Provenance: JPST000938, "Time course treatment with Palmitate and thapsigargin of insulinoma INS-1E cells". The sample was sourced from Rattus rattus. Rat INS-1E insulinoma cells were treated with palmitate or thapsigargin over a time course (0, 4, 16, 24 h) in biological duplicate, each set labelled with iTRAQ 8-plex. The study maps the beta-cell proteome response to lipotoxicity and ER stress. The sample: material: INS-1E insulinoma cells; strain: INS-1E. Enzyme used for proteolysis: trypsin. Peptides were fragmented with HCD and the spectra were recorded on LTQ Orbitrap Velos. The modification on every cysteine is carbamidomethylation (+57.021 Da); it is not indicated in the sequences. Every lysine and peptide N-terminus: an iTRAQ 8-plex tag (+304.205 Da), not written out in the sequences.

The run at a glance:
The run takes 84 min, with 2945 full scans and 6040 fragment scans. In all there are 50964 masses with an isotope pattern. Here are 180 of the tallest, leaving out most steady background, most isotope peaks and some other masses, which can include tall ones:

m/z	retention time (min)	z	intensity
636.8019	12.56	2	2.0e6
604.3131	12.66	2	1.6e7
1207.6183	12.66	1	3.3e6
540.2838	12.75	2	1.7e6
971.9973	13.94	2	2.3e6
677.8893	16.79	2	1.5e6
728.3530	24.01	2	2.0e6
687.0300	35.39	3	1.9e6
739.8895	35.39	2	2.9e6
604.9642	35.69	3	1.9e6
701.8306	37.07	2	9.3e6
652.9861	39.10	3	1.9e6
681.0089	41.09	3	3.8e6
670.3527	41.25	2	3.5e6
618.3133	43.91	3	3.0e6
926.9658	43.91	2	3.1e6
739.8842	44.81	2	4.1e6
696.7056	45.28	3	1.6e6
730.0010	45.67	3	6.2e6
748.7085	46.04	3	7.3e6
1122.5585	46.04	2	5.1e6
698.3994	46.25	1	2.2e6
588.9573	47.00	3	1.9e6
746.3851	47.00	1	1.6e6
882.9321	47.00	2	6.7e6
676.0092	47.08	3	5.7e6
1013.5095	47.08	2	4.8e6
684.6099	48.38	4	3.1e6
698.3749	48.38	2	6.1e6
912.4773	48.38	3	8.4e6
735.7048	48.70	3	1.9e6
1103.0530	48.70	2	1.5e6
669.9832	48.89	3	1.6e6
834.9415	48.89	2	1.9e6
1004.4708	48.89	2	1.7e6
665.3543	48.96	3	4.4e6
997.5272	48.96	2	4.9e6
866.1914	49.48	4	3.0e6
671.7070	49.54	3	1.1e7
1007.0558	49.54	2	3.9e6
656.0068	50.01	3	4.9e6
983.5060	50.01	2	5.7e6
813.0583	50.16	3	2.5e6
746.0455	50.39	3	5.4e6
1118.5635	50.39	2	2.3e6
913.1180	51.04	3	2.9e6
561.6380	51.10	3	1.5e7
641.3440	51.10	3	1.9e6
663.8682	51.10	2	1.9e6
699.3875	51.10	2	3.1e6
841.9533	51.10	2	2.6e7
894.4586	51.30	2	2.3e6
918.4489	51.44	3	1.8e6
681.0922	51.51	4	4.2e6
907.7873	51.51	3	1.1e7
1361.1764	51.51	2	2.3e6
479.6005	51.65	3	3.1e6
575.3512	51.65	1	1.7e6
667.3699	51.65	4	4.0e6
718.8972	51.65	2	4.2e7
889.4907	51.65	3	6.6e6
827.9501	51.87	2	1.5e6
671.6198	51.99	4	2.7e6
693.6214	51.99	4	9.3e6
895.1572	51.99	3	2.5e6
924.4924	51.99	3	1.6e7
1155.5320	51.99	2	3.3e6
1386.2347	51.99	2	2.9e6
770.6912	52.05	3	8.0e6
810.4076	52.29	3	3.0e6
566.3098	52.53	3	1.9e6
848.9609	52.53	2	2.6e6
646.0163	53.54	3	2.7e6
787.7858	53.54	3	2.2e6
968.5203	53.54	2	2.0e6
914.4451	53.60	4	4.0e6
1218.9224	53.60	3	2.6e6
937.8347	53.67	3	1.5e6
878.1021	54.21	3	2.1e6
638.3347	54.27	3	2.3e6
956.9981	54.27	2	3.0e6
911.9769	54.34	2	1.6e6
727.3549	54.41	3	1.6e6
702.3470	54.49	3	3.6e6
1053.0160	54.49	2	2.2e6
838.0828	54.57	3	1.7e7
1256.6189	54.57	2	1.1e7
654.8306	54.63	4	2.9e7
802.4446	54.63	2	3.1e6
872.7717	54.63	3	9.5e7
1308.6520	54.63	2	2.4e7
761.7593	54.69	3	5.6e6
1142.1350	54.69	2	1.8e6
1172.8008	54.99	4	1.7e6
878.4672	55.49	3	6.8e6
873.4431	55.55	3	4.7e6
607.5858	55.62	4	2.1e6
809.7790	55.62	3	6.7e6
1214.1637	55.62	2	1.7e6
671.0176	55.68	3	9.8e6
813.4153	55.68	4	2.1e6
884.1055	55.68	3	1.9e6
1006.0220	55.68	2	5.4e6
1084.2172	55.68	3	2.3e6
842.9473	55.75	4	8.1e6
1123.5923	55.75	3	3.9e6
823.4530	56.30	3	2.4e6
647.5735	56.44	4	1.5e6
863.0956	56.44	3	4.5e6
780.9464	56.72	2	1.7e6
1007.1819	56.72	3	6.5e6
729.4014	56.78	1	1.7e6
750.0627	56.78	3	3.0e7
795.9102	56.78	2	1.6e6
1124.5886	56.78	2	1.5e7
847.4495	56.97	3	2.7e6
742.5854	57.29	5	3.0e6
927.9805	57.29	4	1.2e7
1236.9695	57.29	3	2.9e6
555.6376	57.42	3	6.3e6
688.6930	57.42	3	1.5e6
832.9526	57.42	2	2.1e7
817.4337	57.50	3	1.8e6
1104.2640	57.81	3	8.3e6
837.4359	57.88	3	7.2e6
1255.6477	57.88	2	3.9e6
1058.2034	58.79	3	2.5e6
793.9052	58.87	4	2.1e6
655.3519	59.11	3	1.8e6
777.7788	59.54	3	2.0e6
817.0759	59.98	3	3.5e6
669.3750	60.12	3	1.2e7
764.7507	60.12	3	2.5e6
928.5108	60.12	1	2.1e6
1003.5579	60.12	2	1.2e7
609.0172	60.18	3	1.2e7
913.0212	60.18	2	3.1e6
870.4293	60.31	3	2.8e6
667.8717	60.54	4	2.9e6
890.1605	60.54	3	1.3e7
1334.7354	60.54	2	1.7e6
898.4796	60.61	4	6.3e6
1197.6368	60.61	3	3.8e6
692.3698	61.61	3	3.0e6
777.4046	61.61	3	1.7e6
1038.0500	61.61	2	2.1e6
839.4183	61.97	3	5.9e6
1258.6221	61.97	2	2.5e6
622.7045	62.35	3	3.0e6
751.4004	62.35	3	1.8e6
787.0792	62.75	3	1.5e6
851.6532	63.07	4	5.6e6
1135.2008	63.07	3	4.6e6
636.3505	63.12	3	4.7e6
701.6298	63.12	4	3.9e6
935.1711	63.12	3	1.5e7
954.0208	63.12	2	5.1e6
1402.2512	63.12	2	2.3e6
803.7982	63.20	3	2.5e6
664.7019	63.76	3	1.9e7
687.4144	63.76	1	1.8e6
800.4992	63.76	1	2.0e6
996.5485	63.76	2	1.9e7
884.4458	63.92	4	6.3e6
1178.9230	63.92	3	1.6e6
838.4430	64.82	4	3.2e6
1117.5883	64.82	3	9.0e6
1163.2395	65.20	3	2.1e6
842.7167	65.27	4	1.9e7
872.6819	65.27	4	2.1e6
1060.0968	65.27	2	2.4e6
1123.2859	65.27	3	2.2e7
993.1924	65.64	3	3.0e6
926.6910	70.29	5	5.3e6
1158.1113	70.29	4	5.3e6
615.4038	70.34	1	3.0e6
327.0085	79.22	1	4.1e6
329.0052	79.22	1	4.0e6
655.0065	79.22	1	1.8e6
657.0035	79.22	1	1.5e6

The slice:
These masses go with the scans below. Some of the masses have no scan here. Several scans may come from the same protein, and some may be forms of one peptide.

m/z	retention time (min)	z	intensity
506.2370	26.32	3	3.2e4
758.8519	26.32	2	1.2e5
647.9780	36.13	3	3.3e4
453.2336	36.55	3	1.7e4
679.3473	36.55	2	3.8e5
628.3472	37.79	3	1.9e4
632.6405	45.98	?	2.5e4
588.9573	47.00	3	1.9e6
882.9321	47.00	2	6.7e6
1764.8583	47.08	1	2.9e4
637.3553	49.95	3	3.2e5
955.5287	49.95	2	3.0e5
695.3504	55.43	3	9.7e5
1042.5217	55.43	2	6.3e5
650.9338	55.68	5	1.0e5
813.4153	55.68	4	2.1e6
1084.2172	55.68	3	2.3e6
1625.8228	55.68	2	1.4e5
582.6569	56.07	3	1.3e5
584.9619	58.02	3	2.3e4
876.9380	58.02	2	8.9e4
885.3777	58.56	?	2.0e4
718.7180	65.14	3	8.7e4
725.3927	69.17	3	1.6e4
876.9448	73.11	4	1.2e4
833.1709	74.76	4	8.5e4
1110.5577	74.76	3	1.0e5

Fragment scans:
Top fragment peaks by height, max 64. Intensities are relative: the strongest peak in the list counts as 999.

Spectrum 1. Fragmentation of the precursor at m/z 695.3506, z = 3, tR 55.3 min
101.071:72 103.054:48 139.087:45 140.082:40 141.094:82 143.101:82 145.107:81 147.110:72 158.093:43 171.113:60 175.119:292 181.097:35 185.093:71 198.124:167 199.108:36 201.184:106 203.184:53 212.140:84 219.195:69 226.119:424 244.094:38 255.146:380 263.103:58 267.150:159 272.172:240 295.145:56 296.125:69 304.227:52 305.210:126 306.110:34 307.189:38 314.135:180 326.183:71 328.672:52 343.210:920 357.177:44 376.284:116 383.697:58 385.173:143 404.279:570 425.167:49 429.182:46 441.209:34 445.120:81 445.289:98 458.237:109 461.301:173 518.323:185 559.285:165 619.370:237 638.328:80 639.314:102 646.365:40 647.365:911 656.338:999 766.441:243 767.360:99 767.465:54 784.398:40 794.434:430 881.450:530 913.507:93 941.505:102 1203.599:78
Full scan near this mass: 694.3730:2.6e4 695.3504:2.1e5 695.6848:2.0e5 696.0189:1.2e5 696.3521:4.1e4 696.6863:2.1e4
Peak assignments:
* 175.119 = y1
* 272.172 = y2
* 343.210 = y3
* 458.237 = y4
* 559.285 = y5
* 656.338 = y6
* 328.672 = y6²⁺
* 784.398 = y7
* 881.450 = y8
* 404.279 = b1
* 461.301 = b2
* 518.323 = b3
* 647.365 = b4
* 794.434 = b5
* 941.505 = b6
* 1203.599 = b8
* 158.093 = y1-NH3
* 255.146 = y2-NH3
* 326.183 = y3-NH3
* 441.209 = y4-NH3
* 638.328 = y6-H2O
* 639.314 = y6-NH3
* 383.697 = y7-H2O²⁺
* 376.284 = a1
* 619.370 = a4
* 766.441 = a5
* 913.507 = a6
* 171.113 = internal PT-CO
* 181.097 = internal PT-H2O
* 198.124 = internal PQ-CO
* 199.108 = internal PT
* 226.119 = internal PQ
* 244.094 = internal GGE
* 263.103 = internal FD
* 267.150 = internal FF-CO
* 295.145 = internal FF
* 296.125 = internal PTD-H2O
* 314.135 = internal PTD
* 385.173 = internal PTDA
* 101.071 = Q immonium
* 305.210 = intact tag
Hits:
* VGGEFFFDPQPTDAPR | firm
Protein: Oxidoreductase NAD-binding domain-containing protein 1 (Oxnad1, A6KFX2, Rattus norvegicus)

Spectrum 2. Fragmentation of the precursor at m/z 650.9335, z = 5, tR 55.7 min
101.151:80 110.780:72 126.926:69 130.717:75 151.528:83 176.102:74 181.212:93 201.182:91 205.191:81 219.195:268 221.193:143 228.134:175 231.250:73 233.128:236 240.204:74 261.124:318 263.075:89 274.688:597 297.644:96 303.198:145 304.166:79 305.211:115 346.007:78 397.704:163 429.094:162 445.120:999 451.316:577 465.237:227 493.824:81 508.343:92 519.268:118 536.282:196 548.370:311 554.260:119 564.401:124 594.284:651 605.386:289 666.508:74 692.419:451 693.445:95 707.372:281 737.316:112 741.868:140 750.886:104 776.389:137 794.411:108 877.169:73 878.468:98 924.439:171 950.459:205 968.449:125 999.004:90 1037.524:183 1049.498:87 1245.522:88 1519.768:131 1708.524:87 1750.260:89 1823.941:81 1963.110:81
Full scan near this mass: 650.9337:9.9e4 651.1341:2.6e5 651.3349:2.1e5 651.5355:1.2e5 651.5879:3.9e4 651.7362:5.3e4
Peak assignments:
* 451.316 = y1
* 548.370 = y2
* 274.688 = y2²⁺
* 605.386 = y3
* 303.198 = y3²⁺
* 692.419 = y4
* 878.468 = y6
* 465.237 = b1
* 594.284 = b2
* 707.372 = b3
* 794.411 = b4
* 968.449 = b6
* 741.868 = y11-NH3²⁺
* 776.389 = b4-H2O
* 950.459 = b6-H2O
* 1049.498 = b7-H2O
* 228.134 = internal VQ
* 233.128 = internal PY-CO
* 261.124 = internal PY
* 737.316 = internal PYLTM(+15.99)D
* 305.211 = intact tag
Hits:
* CELSSSVQTDINLPYLTM(+15.99)DASGPK | good
Protein: Stress-70 protein, mitochondrial (Hspa9, P48721, Rattus norvegicus)

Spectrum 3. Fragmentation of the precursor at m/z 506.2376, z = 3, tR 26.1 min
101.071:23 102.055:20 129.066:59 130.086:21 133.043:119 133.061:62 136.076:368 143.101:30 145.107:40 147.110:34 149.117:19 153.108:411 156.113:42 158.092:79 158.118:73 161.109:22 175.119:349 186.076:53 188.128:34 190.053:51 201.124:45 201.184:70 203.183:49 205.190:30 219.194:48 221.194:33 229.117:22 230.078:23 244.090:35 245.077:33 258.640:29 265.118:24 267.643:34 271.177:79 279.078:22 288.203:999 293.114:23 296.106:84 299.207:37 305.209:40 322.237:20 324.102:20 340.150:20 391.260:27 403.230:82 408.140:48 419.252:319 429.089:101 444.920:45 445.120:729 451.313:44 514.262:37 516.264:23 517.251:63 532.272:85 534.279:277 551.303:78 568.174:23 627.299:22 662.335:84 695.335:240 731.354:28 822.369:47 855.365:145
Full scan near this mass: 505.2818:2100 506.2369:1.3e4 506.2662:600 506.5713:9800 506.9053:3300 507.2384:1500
Peak assignments:
* 175.119 = y1
* 288.203 = y2
* 403.230 = y3
* 532.272 = y4
* 695.335 = y5
* 855.365 = y6
* 419.252 = b1
* 534.279 = b2
* 662.335 = b3
* 822.369 = b4
* 158.092 = y1-NH3
* 271.177 = y2-NH3
* 514.262 = y4-H2O
* 516.264 = b2-H2O
* 517.251 = b2-NH3
* 391.260 = a1
* 201.124 = internal DI-CO
* 229.117 = internal DI
* 244.090 = internal DQ
* 245.077 = internal ED
* 265.118 = internal YE-CO
* 293.114 = internal YE
* 296.106 = internal CY-CO
* 324.102 = internal CY
* 408.140 = internal YED
* 568.174 = internal CYED
* 101.071 = Q immonium
* 102.055 = E immonium
* 133.043 = C(cam) immonium
* 136.076 = Y immonium
* 305.209 = intact tag
Hits:
* NDQCYEDIR | firm
Protein: Coronin-1B (Coro1b, O89046, Rattus norvegicus)

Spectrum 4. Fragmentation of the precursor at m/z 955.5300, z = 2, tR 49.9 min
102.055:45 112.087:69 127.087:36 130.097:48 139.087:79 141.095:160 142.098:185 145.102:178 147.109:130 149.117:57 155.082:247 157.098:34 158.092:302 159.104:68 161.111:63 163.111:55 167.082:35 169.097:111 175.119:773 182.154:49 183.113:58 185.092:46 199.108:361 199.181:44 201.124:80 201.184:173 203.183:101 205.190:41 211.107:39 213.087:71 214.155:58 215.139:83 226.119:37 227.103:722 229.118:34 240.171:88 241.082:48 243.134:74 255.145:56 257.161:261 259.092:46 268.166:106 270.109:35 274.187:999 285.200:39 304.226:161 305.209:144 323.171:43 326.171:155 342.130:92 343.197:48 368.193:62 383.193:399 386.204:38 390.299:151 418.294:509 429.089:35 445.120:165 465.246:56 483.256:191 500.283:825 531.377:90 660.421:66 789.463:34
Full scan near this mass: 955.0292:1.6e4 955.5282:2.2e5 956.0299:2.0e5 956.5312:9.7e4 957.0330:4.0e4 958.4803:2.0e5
Peak assignments:
* 175.119 = y1
* 274.187 = y2
* 500.283 = y4
* 418.294 = b1
* 531.377 = b2
* 660.421 = b3
* 789.463 = b4
* 158.092 = y1-NH3
* 257.161 = y2-NH3
* 386.204 = y3-NH3
* 483.256 = y4-NH3
* 390.299 = a1
* 127.087 = internal PG-CO
* 155.082 = internal PG
* 169.097 = internal AP
* 185.092 = internal DP-CO
* 199.108 = internal PE-CO
* 201.124 = internal ID-CO
* 213.087 = internal DP
* 215.139 = internal IE-CO
* 226.119 = internal APG
* 227.103 = internal PE
* 229.118 = internal ID
* 241.082 = internal EE-H2O
* 243.134 = internal IE
* 259.092 = internal EE
* 268.166 = internal PGI
* 323.171 = internal PAPG
* 326.171 = internal IDP
* 342.130 = internal DPE
* 383.193 = internal PGID
* 102.055 = E immonium
* 112.087 = R-NH3 immonium
* 305.209 = intact tag
Hits:
* IIEEAPAPGIDPEVR | firm
Protein: Methylcrotonoyl-CoA carboxylase subunit alpha, mitochondrial (Mccc1, Q5I0C3, Rattus norvegicus)

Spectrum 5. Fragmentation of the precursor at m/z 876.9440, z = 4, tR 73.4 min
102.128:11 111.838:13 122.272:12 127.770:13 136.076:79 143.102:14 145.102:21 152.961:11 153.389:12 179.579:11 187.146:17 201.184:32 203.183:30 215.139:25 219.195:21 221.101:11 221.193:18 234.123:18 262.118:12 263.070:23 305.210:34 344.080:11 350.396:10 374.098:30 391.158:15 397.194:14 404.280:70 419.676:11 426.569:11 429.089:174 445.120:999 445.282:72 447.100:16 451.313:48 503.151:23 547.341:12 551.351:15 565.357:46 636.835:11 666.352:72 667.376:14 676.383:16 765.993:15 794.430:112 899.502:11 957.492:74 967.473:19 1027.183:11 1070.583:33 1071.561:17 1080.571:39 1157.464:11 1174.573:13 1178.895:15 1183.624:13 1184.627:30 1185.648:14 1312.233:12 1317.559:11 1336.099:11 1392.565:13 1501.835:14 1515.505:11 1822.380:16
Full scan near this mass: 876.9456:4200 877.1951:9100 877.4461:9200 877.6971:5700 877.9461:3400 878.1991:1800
Peak assignments:
* 451.313 = y1
* 565.357 = y2
* 967.473 = y5
* 1080.571 = y6
* 404.280 = b1
* 551.351 = b2
* 666.352 = b3
* 794.430 = b4
* 957.492 = b5
* 1070.583 = b6
* 1184.627 = b7
* 547.341 = y2-H2O
* 676.383 = y3-NH3
* 391.158 = internal FDQ
* 136.076 = Y immonium
* 305.210 = intact tag
* 1185.648 = b7+i
Hits:
* VFDQYLNFITLEEDM(+15.99)FVLCNQNK | firm
Protein: Sec1 family domain-containing protein 1 (Scfd1, Q62991, Rattus norvegicus)

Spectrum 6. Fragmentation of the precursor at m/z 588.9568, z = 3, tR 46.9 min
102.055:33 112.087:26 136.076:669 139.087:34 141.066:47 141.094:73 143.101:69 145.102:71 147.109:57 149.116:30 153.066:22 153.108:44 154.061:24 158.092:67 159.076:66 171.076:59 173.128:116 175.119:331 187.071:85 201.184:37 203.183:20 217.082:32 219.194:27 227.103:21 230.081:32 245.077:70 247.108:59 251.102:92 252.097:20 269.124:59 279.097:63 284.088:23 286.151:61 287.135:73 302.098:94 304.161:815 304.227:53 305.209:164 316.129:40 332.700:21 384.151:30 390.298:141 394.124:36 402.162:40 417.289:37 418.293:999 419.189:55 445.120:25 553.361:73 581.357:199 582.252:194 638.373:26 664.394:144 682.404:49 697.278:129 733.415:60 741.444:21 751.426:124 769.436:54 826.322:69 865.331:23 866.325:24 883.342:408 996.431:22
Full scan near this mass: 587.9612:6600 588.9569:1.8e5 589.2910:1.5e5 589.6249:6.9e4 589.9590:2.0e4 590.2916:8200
Peak assignments:
* 175.119 = y1
* 304.161 = y2
* 419.189 = y3
* 582.252 = y4
* 697.278 = y5
* 826.322 = y6
* 883.342 = y7
* 996.431 = y8
* 418.293 = b1
* 581.357 = b2
* 682.404 = b3
* 769.436 = b4
* 158.092 = y1-NH3
* 286.151 = y2-H2O
* 287.135 = y2-NH3
* 402.162 = y3-NH3
* 865.331 = y7-H2O
* 866.325 = y7-NH3
* 664.394 = b3-H2O
* 751.426 = b4-H2O
* 390.298 = a1
* 553.361 = a2
* 741.444 = a4
* 159.076 = internal GE-CO
* 187.071 = internal GE
* 217.082 = internal ED-CO
* 245.077 = internal ED
* 251.102 = internal DY-CO
* 279.097 = internal DY
* 284.088 = internal GED-H2O
* 302.098 = internal GED
* 394.124 = internal DYD
* 102.055 = E immonium
* 112.087 = R-NH3 immonium
* 136.076 = Y immonium
* 305.209 = intact tag
Hits:
* IYTSIGEDYDER | firm
Protein: Prohibitin 1 (Phb1, P67779, Rattus norvegicus)

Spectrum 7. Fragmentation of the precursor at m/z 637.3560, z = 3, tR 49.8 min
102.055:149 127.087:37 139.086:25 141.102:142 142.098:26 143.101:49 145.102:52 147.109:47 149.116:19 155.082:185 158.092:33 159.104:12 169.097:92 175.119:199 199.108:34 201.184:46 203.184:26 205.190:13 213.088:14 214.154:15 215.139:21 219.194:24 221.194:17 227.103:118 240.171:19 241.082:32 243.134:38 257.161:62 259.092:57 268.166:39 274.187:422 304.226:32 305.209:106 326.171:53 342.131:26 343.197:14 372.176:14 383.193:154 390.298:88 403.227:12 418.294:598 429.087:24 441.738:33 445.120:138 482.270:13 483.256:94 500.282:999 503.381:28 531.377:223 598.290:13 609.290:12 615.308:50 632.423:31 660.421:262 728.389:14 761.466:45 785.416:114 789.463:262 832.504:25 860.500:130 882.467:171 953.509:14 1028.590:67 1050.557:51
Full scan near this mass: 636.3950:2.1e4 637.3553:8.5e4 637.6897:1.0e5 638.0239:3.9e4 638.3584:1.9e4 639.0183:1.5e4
Same neutral mass as scan 4, at another charge and at about the same time. Recurring here: scan 4's b1, b2, b3, b4, y1, y2 and y4.
Peak assignments:
* 175.119 = y1
* 274.187 = y2
* 403.227 = y3
* 500.282 = y4
* 615.308 = y5
* 728.389 = y6
* 785.416 = y7
* 882.467 = y8
* 441.738 = y8²⁺
* 953.509 = y9
* 1050.557 = y10
* 418.294 = b1
* 531.377 = b2
* 660.421 = b3
* 789.463 = b4
* 860.500 = b5
* 1028.590 = b7
* 158.092 = y1-NH3
* 257.161 = y2-NH3
* 482.270 = y4-H2O
* 483.256 = y4-NH3
* 598.290 = y5-NH3
* 390.298 = a1
* 503.381 = a2
* 632.423 = a3
* 761.466 = a4
* 832.504 = a5
* 127.087 = internal PG-CO
* 141.102 = internal AP-CO
* 155.082 = internal PG
* 169.097 = internal AP
* 199.108 = internal PE-CO
* 213.088 = internal DP
* 215.139 = internal IE-CO
* 227.103 = internal PE
* 241.082 = internal EE-H2O
* 243.134 = internal IE
* 259.092 = internal EE
* 268.166 = internal PGI
* 326.171 = internal IDP
* 342.131 = internal DPE
* 372.176 = internal IEE
* 383.193 = internal PGID
* 609.290 = internal PGIDPE
* 102.055 = E immonium
* 305.209 = intact tag
Hits:
* IIEEAPAPGIDPEVR | firm
Protein: Methylcrotonoyl-CoA carboxylase subunit alpha, mitochondrial (Mccc1, Q5I0C3, Rattus norvegicus)

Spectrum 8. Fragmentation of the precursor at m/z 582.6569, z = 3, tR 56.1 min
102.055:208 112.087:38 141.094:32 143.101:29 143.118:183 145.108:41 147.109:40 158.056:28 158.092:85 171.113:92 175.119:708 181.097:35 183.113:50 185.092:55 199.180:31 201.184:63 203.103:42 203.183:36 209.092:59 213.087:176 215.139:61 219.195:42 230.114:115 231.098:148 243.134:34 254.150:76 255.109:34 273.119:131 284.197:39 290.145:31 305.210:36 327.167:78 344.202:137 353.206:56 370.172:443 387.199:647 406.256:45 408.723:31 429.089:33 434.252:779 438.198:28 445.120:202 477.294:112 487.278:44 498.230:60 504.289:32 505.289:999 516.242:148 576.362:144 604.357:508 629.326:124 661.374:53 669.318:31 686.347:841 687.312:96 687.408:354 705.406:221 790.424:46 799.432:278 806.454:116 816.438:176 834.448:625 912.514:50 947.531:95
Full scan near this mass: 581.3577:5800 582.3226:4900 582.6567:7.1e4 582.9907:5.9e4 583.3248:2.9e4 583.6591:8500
Peak assignments:
* 175.119 = y1
* 290.145 = y2
* 387.199 = y3
* 516.242 = y4
* 629.326 = y5
* 686.347 = y6
* 799.432 = y7
* 912.514 = y8
* 434.252 = b1
* 505.289 = b2
* 604.357 = b3
* 705.406 = b4
* 834.448 = b5
* 947.531 = b6
* 158.092 = y1-NH3
* 273.119 = y2-NH3
* 370.172 = y3-NH3
* 498.230 = y4-H2O
* 669.318 = y6-NH3
* 487.278 = b2-H2O
* 816.438 = b5-H2O
* 406.256 = a1
* 477.294 = a2
* 576.362 = a3
* 806.454 = a5
* 143.118 = internal AV-CO
* 171.113 = internal AV
* 185.092 = internal PD-CO
* 203.103 = internal TE-CO
* 213.087 = internal PD
* 215.139 = internal EI-CO
* 231.098 = internal TE
* 243.134 = internal EI
* 284.197 = internal ILG
* 102.055 = E immonium
* 112.087 = R-NH3 immonium
* 305.210 = intact tag
Hits:
* EAVTEILGIEPDR | firm
Protein: Translin (Tsn, E9PT79, Rattus norvegicus)

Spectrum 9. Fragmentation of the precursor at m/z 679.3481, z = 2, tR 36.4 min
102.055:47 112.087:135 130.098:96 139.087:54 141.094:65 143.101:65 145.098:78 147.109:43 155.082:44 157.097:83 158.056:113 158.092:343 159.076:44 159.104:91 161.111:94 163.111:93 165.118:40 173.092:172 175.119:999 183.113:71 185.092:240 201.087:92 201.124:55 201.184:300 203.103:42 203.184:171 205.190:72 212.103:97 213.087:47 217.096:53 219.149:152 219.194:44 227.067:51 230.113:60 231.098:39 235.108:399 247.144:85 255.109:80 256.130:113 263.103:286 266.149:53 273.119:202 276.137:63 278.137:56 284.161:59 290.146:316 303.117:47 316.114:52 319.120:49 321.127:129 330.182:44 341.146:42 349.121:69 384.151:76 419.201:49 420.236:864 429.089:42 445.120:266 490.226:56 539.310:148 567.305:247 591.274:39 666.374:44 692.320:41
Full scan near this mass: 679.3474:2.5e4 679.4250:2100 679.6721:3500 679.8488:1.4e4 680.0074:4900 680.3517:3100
Peak assignments:
* 175.119 = y1
* 290.146 = y2
* 490.226 = y4
* 591.274 = y5
* 692.320 = y6
* 420.236 = b1
* 567.305 = b2
* 666.374 = b3
* 158.092 = y1-NH3
* 273.119 = y2-NH3
* 539.310 = a2
* 145.098 = internal TA-CO
* 155.082 = internal TA-H2O
* 173.092 = internal TA
* 183.113 = internal VT-H2O
* 185.092 = internal TT-H2O
* 201.087 = internal AE
* 201.124 = internal VT
* 203.103 = internal TT
* 219.149 = internal FV-CO
* 247.144 = internal FV
* 316.114 = internal AED
* 102.055 = E immonium
* 112.087 = R-NH3 immonium
Hits:
* DFVTTAEDR | firm
Protein: Phospholipase A-2-activating protein (Plaa, P54319, Rattus norvegicus)

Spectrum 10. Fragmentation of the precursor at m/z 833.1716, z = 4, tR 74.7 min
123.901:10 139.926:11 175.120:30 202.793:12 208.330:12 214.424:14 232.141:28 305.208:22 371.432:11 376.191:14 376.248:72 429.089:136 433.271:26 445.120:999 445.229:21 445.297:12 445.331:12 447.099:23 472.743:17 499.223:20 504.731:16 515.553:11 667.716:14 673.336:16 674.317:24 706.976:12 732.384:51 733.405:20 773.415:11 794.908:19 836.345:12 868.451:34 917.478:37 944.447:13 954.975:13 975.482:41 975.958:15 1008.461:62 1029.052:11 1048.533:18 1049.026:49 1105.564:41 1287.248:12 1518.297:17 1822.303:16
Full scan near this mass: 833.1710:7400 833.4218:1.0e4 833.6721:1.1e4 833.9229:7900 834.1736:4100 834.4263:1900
Peak assignments:
* 175.120 = y1
* 232.141 = y2
* 674.317 = y7
* 773.415 = y8
* 673.336 = y13²⁺
* 917.478 = y17²⁺
* 1048.533 = y19²⁺
* 376.248 = b1
* 433.271 = b2
* 732.384 = b5
* 1008.461 = b7
* 305.208 = intact tag
Hits:
* AGPSDM(+15.99)ELLFDVFLETVRDTVAGNAEGR | good
Protein: Multifunctional protein CAD (Cad, A0A8I5ZMM2, Rattus norvegicus)

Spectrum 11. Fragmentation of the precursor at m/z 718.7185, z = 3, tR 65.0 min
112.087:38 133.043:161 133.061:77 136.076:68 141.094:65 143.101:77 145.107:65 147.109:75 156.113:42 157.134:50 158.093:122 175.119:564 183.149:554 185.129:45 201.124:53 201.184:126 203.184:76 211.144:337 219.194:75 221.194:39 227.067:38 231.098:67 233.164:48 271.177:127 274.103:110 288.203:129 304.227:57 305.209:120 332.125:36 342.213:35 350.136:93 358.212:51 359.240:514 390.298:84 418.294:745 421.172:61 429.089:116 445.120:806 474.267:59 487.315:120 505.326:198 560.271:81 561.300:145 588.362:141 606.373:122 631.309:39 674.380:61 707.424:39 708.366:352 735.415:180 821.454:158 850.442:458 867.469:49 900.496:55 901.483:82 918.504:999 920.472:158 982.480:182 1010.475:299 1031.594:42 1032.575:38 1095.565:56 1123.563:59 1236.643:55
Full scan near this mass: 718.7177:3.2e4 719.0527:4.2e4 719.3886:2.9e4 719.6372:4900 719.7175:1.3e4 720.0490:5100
Peak assignments:
* 175.119 = y1
* 288.203 = y2
* 359.240 = y3
* 474.267 = y4
* 561.300 = y5
* 708.366 = y6
* 821.454 = y7
* 918.504 = y8
* 1031.594 = y9
* 418.294 = b1
* 505.326 = b2
* 606.373 = b3
* 735.415 = b4
* 850.442 = b5
* 1010.475 = b6
* 1123.563 = b7
* 1236.643 = b8
* 158.093 = y1-NH3
* 271.177 = y2-NH3
* 342.213 = y3-NH3
* 900.496 = y8-H2O
* 901.483 = y8-NH3
* 487.315 = b2-H2O
* 588.362 = b3-H2O
* 390.298 = a1
* 707.424 = a4
* 982.480 = a6
* 1095.565 = a7
* 157.134 = internal AL-CO
* 183.149 = internal IP-CO
* 185.129 = internal AL
* 211.144 = internal IP
* 231.098 = internal TE
* 274.103 = internal SDA
* 332.125 = internal FSD-H2O
* 350.136 = internal FSD
* 358.212 = internal PLF
* 421.172 = internal FSDA
* 560.271 = internal PLFSD
* 631.309 = internal PLFSDA
* 112.087 = R-NH3 immonium
* 133.043 = C(cam) immonium
* 305.209 = intact tag
Hits:
* LSTEDCLIPLFSDALR | firm
Protein: Serine/threonine-protein kinase SMG1 (Smg1, A0A8I6GK52, Rattus norvegicus)

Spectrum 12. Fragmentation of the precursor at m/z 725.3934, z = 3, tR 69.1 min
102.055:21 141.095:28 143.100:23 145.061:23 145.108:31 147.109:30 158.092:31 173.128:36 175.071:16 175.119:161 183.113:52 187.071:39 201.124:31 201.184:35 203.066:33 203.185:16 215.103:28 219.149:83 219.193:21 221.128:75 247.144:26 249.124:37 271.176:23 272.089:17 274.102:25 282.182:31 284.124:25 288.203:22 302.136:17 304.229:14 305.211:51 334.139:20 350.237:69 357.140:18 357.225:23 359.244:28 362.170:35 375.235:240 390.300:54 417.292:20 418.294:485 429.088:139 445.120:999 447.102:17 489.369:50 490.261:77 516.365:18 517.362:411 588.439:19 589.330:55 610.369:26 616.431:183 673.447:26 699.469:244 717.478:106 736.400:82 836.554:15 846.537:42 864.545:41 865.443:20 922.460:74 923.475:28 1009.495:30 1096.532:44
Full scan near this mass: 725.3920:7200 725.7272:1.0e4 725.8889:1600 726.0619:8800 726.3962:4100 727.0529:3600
Peak assignments:
* 175.119 = y1
* 288.203 = y2
* 375.235 = y3
* 490.261 = y4
* 589.330 = y5
* 736.400 = y6
* 865.443 = y7
* 922.460 = y8
* 1009.495 = y9
* 1096.532 = y10
* 418.294 = b1
* 517.362 = b2
* 616.431 = b3
* 717.478 = b4
* 864.545 = b5
* 158.092 = y1-NH3
* 271.176 = y2-NH3
* 357.225 = y3-H2O
* 699.469 = b4-H2O
* 846.537 = b5-H2O
* 390.300 = a1
* 489.369 = a2
* 588.439 = a3
* 836.554 = a5
* 145.061 = internal SG
* 173.128 = internal VT-CO
* 175.071 = internal SS
* 183.113 = internal VT-H2O
* 187.071 = internal GE
* 201.124 = internal VT
* 203.066 = internal DS
* 215.103 = internal VD
* 219.149 = internal FV-CO
* 221.128 = internal TF-CO
* 247.144 = internal FV
* 249.124 = internal TF
* 274.102 = internal SGE
* 284.124 = internal VDS-H2O
* 302.136 = internal VDS
* 334.139 = internal GEF
* 362.170 = internal FVD
* 102.055 = E immonium
* 305.211 = intact tag
* 923.475 = y8+i
Hits:
* LVVTFVDSSGEFVDSIR | firm
Protein: Cartilage intermediate layer protein 2 (Cilp2, D3ZE05, Rattus norvegicus)

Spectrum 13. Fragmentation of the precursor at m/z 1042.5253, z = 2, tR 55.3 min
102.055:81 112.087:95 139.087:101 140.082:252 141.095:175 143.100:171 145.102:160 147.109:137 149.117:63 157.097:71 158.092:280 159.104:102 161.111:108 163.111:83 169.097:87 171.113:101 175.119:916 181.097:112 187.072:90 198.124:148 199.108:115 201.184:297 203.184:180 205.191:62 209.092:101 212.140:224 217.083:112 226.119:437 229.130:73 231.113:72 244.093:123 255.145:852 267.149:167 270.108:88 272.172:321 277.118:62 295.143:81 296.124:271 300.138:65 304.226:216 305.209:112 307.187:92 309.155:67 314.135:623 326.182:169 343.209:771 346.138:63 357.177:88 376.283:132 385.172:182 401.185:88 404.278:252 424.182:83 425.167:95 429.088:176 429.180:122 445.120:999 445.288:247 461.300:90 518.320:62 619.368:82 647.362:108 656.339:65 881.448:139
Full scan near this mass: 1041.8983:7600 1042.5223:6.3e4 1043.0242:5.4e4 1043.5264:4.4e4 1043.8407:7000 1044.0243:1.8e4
The same neutral mass as scan 1, in a different charge state and at about the same time. Recurring here: that scan's b2, b3, b4, y1, y2, y3, y6 and y8.
Peak assignments:
* 175.119 = y1
* 272.172 = y2
* 343.209 = y3
* 656.339 = y6
* 881.448 = y8
* 404.278 = b1
* 461.300 = b2
* 518.320 = b3
* 647.362 = b4
* 158.092 = y1-NH3
* 255.145 = y2-NH3
* 326.182 = y3-NH3
* 376.283 = a1
* 619.368 = a4
* 244.093 = internal GGE
* 296.124 = internal PTD-H2O
* 314.135 = internal PTD
* 385.172 = internal PTDA
* 424.182 = internal EFF
* 102.055 = E immonium
* 112.087 = R-NH3 immonium
* 305.209 = intact tag
Hits:
* VGGEFFFDPQPTDAPR | firm
Protein: Oxidoreductase NAD-binding domain-containing protein 1 (Oxnad1, A6KFX2, Rattus norvegicus)

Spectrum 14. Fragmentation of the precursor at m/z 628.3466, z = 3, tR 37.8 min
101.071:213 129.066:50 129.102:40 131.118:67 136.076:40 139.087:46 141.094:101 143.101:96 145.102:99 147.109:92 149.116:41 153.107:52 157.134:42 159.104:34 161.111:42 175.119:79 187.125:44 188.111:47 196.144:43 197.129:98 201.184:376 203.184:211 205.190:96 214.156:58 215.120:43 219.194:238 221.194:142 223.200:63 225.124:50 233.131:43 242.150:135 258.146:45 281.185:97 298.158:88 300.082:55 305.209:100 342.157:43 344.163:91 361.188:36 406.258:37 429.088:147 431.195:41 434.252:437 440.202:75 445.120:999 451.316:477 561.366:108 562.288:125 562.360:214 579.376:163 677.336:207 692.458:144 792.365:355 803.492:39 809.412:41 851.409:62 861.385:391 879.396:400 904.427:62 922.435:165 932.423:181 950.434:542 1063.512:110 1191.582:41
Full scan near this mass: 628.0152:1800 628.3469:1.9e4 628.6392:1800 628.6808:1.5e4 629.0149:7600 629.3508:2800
Peak assignments:
* 451.316 = y1
* 579.376 = y2
* 692.458 = y3
* 434.252 = b1
* 677.336 = b3
* 792.365 = b4
* 879.396 = b5
* 950.434 = b6
* 1063.512 = b7
* 1191.582 = b8
* 561.366 = y2-H2O
* 803.492 = y4-NH3
* 861.385 = b5-H2O
* 932.423 = b6-H2O
* 406.258 = a1
* 851.409 = a5
* 922.435 = a6
* 214.156 = internal LQ-CO
* 242.150 = internal LQ
* 101.071 = Q immonium
* 305.209 = intact tag
Hits:
* EQDDSALQIQK | firm
Protein: Myotubularin-related protein 12 (Mtmr12, Q5FVM6, Rattus norvegicus)

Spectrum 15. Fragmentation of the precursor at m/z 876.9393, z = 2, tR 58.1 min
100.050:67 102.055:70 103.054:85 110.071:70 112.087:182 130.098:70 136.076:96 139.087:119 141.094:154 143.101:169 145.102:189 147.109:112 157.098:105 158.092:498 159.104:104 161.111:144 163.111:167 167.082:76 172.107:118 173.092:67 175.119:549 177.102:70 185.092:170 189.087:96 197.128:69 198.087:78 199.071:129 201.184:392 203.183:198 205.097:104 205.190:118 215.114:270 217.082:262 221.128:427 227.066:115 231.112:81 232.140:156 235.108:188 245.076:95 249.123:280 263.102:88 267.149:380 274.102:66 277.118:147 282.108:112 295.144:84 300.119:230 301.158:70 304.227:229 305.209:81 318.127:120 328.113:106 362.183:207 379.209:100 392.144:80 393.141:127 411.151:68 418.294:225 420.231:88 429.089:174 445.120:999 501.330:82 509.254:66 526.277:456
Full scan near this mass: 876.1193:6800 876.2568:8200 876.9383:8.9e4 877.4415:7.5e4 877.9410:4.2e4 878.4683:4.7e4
Peak assignments:
* 175.119 = y1
* 232.140 = y2
* 379.209 = y3
* 526.277 = y4
* 418.294 = b1
* 158.092 = y1-NH3
* 215.114 = y2-NH3
* 362.183 = y3-NH3
* 509.254 = y4-NH3
* 501.330 = b2-H2O
* 300.119 = internal DTT-H2O
* 318.127 = internal DTT
* 392.144 = internal FED
* 102.055 = E immonium
* 112.087 = R-NH3 immonium
* 305.209 = intact tag
Hits:
* LTFEDTTDFFGR | good
Protein: Nuclear receptor 2C2-associated protein (Nr2c2ap, A6KA87, Rattus norvegicus)

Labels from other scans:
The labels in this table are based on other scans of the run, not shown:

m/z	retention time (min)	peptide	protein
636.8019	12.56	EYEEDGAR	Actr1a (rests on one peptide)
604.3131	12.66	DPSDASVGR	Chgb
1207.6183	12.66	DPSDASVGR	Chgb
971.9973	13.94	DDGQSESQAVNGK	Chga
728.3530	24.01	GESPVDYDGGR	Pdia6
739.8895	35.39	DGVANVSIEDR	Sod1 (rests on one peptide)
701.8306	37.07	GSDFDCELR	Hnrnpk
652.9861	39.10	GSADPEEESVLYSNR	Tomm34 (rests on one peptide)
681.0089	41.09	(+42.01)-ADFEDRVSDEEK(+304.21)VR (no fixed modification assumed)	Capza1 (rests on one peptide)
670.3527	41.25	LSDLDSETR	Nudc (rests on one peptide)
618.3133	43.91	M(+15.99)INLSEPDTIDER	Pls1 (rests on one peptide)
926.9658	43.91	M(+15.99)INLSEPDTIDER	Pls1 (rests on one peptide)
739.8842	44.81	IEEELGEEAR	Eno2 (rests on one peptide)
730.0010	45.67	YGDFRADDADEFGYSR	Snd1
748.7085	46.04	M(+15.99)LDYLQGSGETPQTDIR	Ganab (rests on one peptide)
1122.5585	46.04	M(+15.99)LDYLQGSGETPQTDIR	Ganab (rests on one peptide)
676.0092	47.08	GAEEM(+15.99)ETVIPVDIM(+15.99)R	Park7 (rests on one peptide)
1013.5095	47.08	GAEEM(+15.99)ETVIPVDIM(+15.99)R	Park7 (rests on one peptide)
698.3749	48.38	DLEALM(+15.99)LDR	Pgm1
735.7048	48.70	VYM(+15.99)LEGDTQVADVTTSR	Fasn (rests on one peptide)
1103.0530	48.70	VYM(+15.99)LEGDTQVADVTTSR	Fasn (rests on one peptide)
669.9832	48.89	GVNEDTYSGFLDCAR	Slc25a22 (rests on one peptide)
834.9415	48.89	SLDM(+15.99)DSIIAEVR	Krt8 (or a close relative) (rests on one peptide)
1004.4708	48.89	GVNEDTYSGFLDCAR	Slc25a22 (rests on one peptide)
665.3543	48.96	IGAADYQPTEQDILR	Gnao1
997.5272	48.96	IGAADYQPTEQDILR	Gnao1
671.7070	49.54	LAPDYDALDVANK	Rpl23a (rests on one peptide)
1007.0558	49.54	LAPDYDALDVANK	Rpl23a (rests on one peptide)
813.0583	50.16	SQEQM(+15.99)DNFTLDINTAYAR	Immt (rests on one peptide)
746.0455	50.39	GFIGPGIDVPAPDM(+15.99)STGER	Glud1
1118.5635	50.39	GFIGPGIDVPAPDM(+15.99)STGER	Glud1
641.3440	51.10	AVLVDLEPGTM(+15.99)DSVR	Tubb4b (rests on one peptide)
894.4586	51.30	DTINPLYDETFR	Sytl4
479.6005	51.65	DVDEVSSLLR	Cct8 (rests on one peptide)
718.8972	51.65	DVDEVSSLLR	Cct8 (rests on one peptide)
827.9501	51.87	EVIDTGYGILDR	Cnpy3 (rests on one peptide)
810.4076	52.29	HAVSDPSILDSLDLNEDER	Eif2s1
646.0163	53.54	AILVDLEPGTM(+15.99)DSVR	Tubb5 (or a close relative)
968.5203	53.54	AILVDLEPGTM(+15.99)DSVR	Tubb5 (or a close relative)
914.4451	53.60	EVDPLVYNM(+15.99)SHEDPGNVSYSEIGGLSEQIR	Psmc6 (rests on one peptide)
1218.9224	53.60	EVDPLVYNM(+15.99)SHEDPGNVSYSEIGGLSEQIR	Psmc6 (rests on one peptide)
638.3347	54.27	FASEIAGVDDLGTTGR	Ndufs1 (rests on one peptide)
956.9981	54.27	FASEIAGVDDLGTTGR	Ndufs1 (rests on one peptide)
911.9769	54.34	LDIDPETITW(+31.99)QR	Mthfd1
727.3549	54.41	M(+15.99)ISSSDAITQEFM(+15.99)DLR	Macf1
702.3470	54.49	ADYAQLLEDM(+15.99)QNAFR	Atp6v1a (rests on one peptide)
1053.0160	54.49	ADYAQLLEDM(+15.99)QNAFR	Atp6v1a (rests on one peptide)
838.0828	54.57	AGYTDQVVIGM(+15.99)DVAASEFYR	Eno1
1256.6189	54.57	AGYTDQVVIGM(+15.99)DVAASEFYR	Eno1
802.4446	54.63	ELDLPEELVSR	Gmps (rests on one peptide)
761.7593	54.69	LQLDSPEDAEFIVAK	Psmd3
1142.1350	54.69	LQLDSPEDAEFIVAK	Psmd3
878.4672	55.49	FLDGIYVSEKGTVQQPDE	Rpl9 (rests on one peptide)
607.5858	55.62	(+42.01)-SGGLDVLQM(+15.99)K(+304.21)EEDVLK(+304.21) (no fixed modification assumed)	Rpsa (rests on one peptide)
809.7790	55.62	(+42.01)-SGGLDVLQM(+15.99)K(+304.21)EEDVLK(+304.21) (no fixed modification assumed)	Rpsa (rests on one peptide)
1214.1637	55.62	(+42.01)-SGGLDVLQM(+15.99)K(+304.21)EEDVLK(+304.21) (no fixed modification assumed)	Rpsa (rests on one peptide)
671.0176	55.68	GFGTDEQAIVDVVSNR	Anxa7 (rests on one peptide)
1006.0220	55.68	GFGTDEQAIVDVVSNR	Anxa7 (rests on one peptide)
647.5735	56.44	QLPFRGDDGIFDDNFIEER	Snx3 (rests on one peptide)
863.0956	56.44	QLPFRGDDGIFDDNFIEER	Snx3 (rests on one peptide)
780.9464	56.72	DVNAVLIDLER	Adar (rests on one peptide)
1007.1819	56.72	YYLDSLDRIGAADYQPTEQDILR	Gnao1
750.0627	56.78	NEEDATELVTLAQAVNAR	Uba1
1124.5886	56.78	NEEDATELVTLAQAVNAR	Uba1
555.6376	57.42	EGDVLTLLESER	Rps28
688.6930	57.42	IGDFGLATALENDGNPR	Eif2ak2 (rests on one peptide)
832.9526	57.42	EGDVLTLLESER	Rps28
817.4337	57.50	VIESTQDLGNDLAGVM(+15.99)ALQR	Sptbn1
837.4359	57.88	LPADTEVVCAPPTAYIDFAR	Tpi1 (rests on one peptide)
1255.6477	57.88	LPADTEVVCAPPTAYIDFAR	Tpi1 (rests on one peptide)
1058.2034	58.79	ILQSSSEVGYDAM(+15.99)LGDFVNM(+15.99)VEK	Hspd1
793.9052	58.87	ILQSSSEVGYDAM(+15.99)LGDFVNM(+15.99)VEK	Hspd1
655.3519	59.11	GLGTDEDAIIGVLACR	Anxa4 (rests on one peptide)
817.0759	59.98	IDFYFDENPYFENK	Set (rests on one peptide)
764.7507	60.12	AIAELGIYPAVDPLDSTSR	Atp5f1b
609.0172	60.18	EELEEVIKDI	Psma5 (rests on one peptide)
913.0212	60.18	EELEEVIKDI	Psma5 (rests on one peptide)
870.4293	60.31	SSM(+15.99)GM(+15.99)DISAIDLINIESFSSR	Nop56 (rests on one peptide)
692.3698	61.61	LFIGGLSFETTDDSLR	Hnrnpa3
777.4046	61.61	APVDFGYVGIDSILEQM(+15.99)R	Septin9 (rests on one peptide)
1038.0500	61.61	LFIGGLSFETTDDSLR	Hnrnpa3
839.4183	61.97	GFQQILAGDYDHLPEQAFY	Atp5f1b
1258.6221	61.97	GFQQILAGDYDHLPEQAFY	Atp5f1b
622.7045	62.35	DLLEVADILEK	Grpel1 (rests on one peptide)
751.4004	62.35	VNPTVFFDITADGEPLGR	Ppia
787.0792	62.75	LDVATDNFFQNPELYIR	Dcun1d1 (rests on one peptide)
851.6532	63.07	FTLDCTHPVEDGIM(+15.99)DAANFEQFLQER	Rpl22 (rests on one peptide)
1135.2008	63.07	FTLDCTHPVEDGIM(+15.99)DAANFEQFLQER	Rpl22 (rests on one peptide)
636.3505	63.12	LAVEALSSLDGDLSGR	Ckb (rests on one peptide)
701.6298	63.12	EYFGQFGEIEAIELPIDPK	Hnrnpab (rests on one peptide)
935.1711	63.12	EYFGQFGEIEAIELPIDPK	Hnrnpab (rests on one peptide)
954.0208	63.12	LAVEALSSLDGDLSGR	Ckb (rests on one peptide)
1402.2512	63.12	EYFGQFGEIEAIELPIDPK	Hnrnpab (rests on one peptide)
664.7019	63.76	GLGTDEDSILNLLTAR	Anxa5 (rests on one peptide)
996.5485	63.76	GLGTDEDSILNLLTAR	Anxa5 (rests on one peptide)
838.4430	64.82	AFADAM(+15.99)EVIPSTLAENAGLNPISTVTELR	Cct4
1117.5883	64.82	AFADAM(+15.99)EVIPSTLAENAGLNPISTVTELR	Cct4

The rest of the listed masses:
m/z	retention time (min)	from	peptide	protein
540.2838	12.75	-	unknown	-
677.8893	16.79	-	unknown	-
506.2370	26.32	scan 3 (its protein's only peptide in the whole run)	NDQCYEDIR	Coro1b (rests on one peptide)
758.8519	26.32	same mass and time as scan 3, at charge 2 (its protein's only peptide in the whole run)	NDQCYEDIR	Coro1b (rests on one peptide)
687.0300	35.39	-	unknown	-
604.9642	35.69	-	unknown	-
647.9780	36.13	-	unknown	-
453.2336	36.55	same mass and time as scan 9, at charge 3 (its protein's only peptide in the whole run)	DFVTTAEDR	Plaa (rests on one peptide)
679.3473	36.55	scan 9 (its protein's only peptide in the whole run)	DFVTTAEDR	Plaa (rests on one peptide)
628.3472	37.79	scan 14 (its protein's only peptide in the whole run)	EQDDSALQIQK	Mtmr12 (rests on one peptide)
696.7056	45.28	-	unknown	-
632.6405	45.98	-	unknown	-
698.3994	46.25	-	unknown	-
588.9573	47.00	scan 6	IYTSIGEDYDER	Phb1
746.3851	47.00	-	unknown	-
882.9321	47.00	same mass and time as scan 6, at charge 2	IYTSIGEDYDER	Phb1
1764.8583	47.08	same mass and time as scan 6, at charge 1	IYTSIGEDYDER	Phb1
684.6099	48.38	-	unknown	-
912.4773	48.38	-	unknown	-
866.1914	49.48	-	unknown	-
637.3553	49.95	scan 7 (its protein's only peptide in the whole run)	IIEEAPAPGIDPEVR	Mccc1 (rests on one peptide)
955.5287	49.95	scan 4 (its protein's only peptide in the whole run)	IIEEAPAPGIDPEVR	Mccc1 (rests on one peptide)
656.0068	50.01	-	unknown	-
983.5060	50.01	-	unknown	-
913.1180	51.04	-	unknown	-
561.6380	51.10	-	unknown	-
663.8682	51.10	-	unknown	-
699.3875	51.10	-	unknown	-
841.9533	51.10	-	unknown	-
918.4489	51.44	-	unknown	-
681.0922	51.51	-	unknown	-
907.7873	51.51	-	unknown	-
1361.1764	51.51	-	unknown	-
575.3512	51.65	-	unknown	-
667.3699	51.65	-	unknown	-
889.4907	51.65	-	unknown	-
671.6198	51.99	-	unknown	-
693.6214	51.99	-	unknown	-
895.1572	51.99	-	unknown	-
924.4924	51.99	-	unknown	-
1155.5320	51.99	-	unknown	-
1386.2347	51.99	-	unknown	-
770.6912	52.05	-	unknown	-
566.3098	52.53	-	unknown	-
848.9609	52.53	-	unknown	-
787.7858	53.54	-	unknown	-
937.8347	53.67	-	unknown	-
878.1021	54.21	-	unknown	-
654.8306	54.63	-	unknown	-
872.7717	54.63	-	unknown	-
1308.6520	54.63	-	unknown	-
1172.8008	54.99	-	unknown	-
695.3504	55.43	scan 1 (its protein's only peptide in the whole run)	VGGEFFFDPQPTDAPR	Oxnad1 (rests on one peptide)
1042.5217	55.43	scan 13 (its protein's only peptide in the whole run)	VGGEFFFDPQPTDAPR	Oxnad1 (rests on one peptide)
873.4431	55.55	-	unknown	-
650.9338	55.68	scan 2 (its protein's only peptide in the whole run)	CELSSSVQTDINLPYLTM(+15.99)DASGPK	Hspa9 (rests on one peptide)
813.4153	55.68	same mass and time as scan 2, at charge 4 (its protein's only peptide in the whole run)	CELSSSVQTDINLPYLTM(+15.99)DASGPK	Hspa9 (rests on one peptide)
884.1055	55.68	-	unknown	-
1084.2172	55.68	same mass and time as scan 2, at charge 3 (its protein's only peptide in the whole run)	CELSSSVQTDINLPYLTM(+15.99)DASGPK	Hspa9 (rests on one peptide)
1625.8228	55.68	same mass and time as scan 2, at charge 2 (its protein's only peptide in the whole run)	CELSSSVQTDINLPYLTM(+15.99)DASGPK	Hspa9 (rests on one peptide)
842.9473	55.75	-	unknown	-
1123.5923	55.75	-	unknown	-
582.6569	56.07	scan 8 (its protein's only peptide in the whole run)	EAVTEILGIEPDR	Tsn (rests on one peptide)
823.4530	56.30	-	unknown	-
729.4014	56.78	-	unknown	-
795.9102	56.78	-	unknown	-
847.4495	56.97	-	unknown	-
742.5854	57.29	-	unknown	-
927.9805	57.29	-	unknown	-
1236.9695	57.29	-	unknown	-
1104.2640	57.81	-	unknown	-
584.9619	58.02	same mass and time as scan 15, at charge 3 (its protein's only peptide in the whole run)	LTFEDTTDFFGR	Nr2c2ap (rests on one peptide)
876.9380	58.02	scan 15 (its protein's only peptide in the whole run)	LTFEDTTDFFGR	Nr2c2ap (rests on one peptide)
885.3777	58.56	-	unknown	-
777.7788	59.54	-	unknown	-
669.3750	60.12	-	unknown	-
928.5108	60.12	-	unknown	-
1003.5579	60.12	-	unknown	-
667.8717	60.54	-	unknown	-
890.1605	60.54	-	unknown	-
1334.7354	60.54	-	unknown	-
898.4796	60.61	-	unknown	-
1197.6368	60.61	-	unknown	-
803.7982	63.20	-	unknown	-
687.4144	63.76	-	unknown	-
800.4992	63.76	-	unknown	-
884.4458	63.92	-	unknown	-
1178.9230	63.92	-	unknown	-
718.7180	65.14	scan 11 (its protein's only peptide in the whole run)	LSTEDCLIPLFSDALR	Smg1 (rests on one peptide)
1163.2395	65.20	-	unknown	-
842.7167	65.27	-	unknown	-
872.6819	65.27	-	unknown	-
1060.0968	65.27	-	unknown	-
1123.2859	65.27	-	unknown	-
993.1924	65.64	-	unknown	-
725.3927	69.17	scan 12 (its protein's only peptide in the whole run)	LVVTFVDSSGEFVDSIR	Cilp2 (rests on one peptide)
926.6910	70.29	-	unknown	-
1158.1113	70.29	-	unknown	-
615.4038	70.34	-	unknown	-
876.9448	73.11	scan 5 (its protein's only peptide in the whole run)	VFDQYLNFITLEEDM(+15.99)FVLCNQNK	Scfd1 (rests on one peptide)
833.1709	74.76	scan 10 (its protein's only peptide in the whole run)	AGPSDM(+15.99)ELLFDVFLETVRDTVAGNAEGR	Cad (rests on one peptide)
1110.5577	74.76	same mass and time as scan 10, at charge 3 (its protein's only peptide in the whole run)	AGPSDM(+15.99)ELLFDVFLETVRDTVAGNAEGR	Cad (rests on one peptide)
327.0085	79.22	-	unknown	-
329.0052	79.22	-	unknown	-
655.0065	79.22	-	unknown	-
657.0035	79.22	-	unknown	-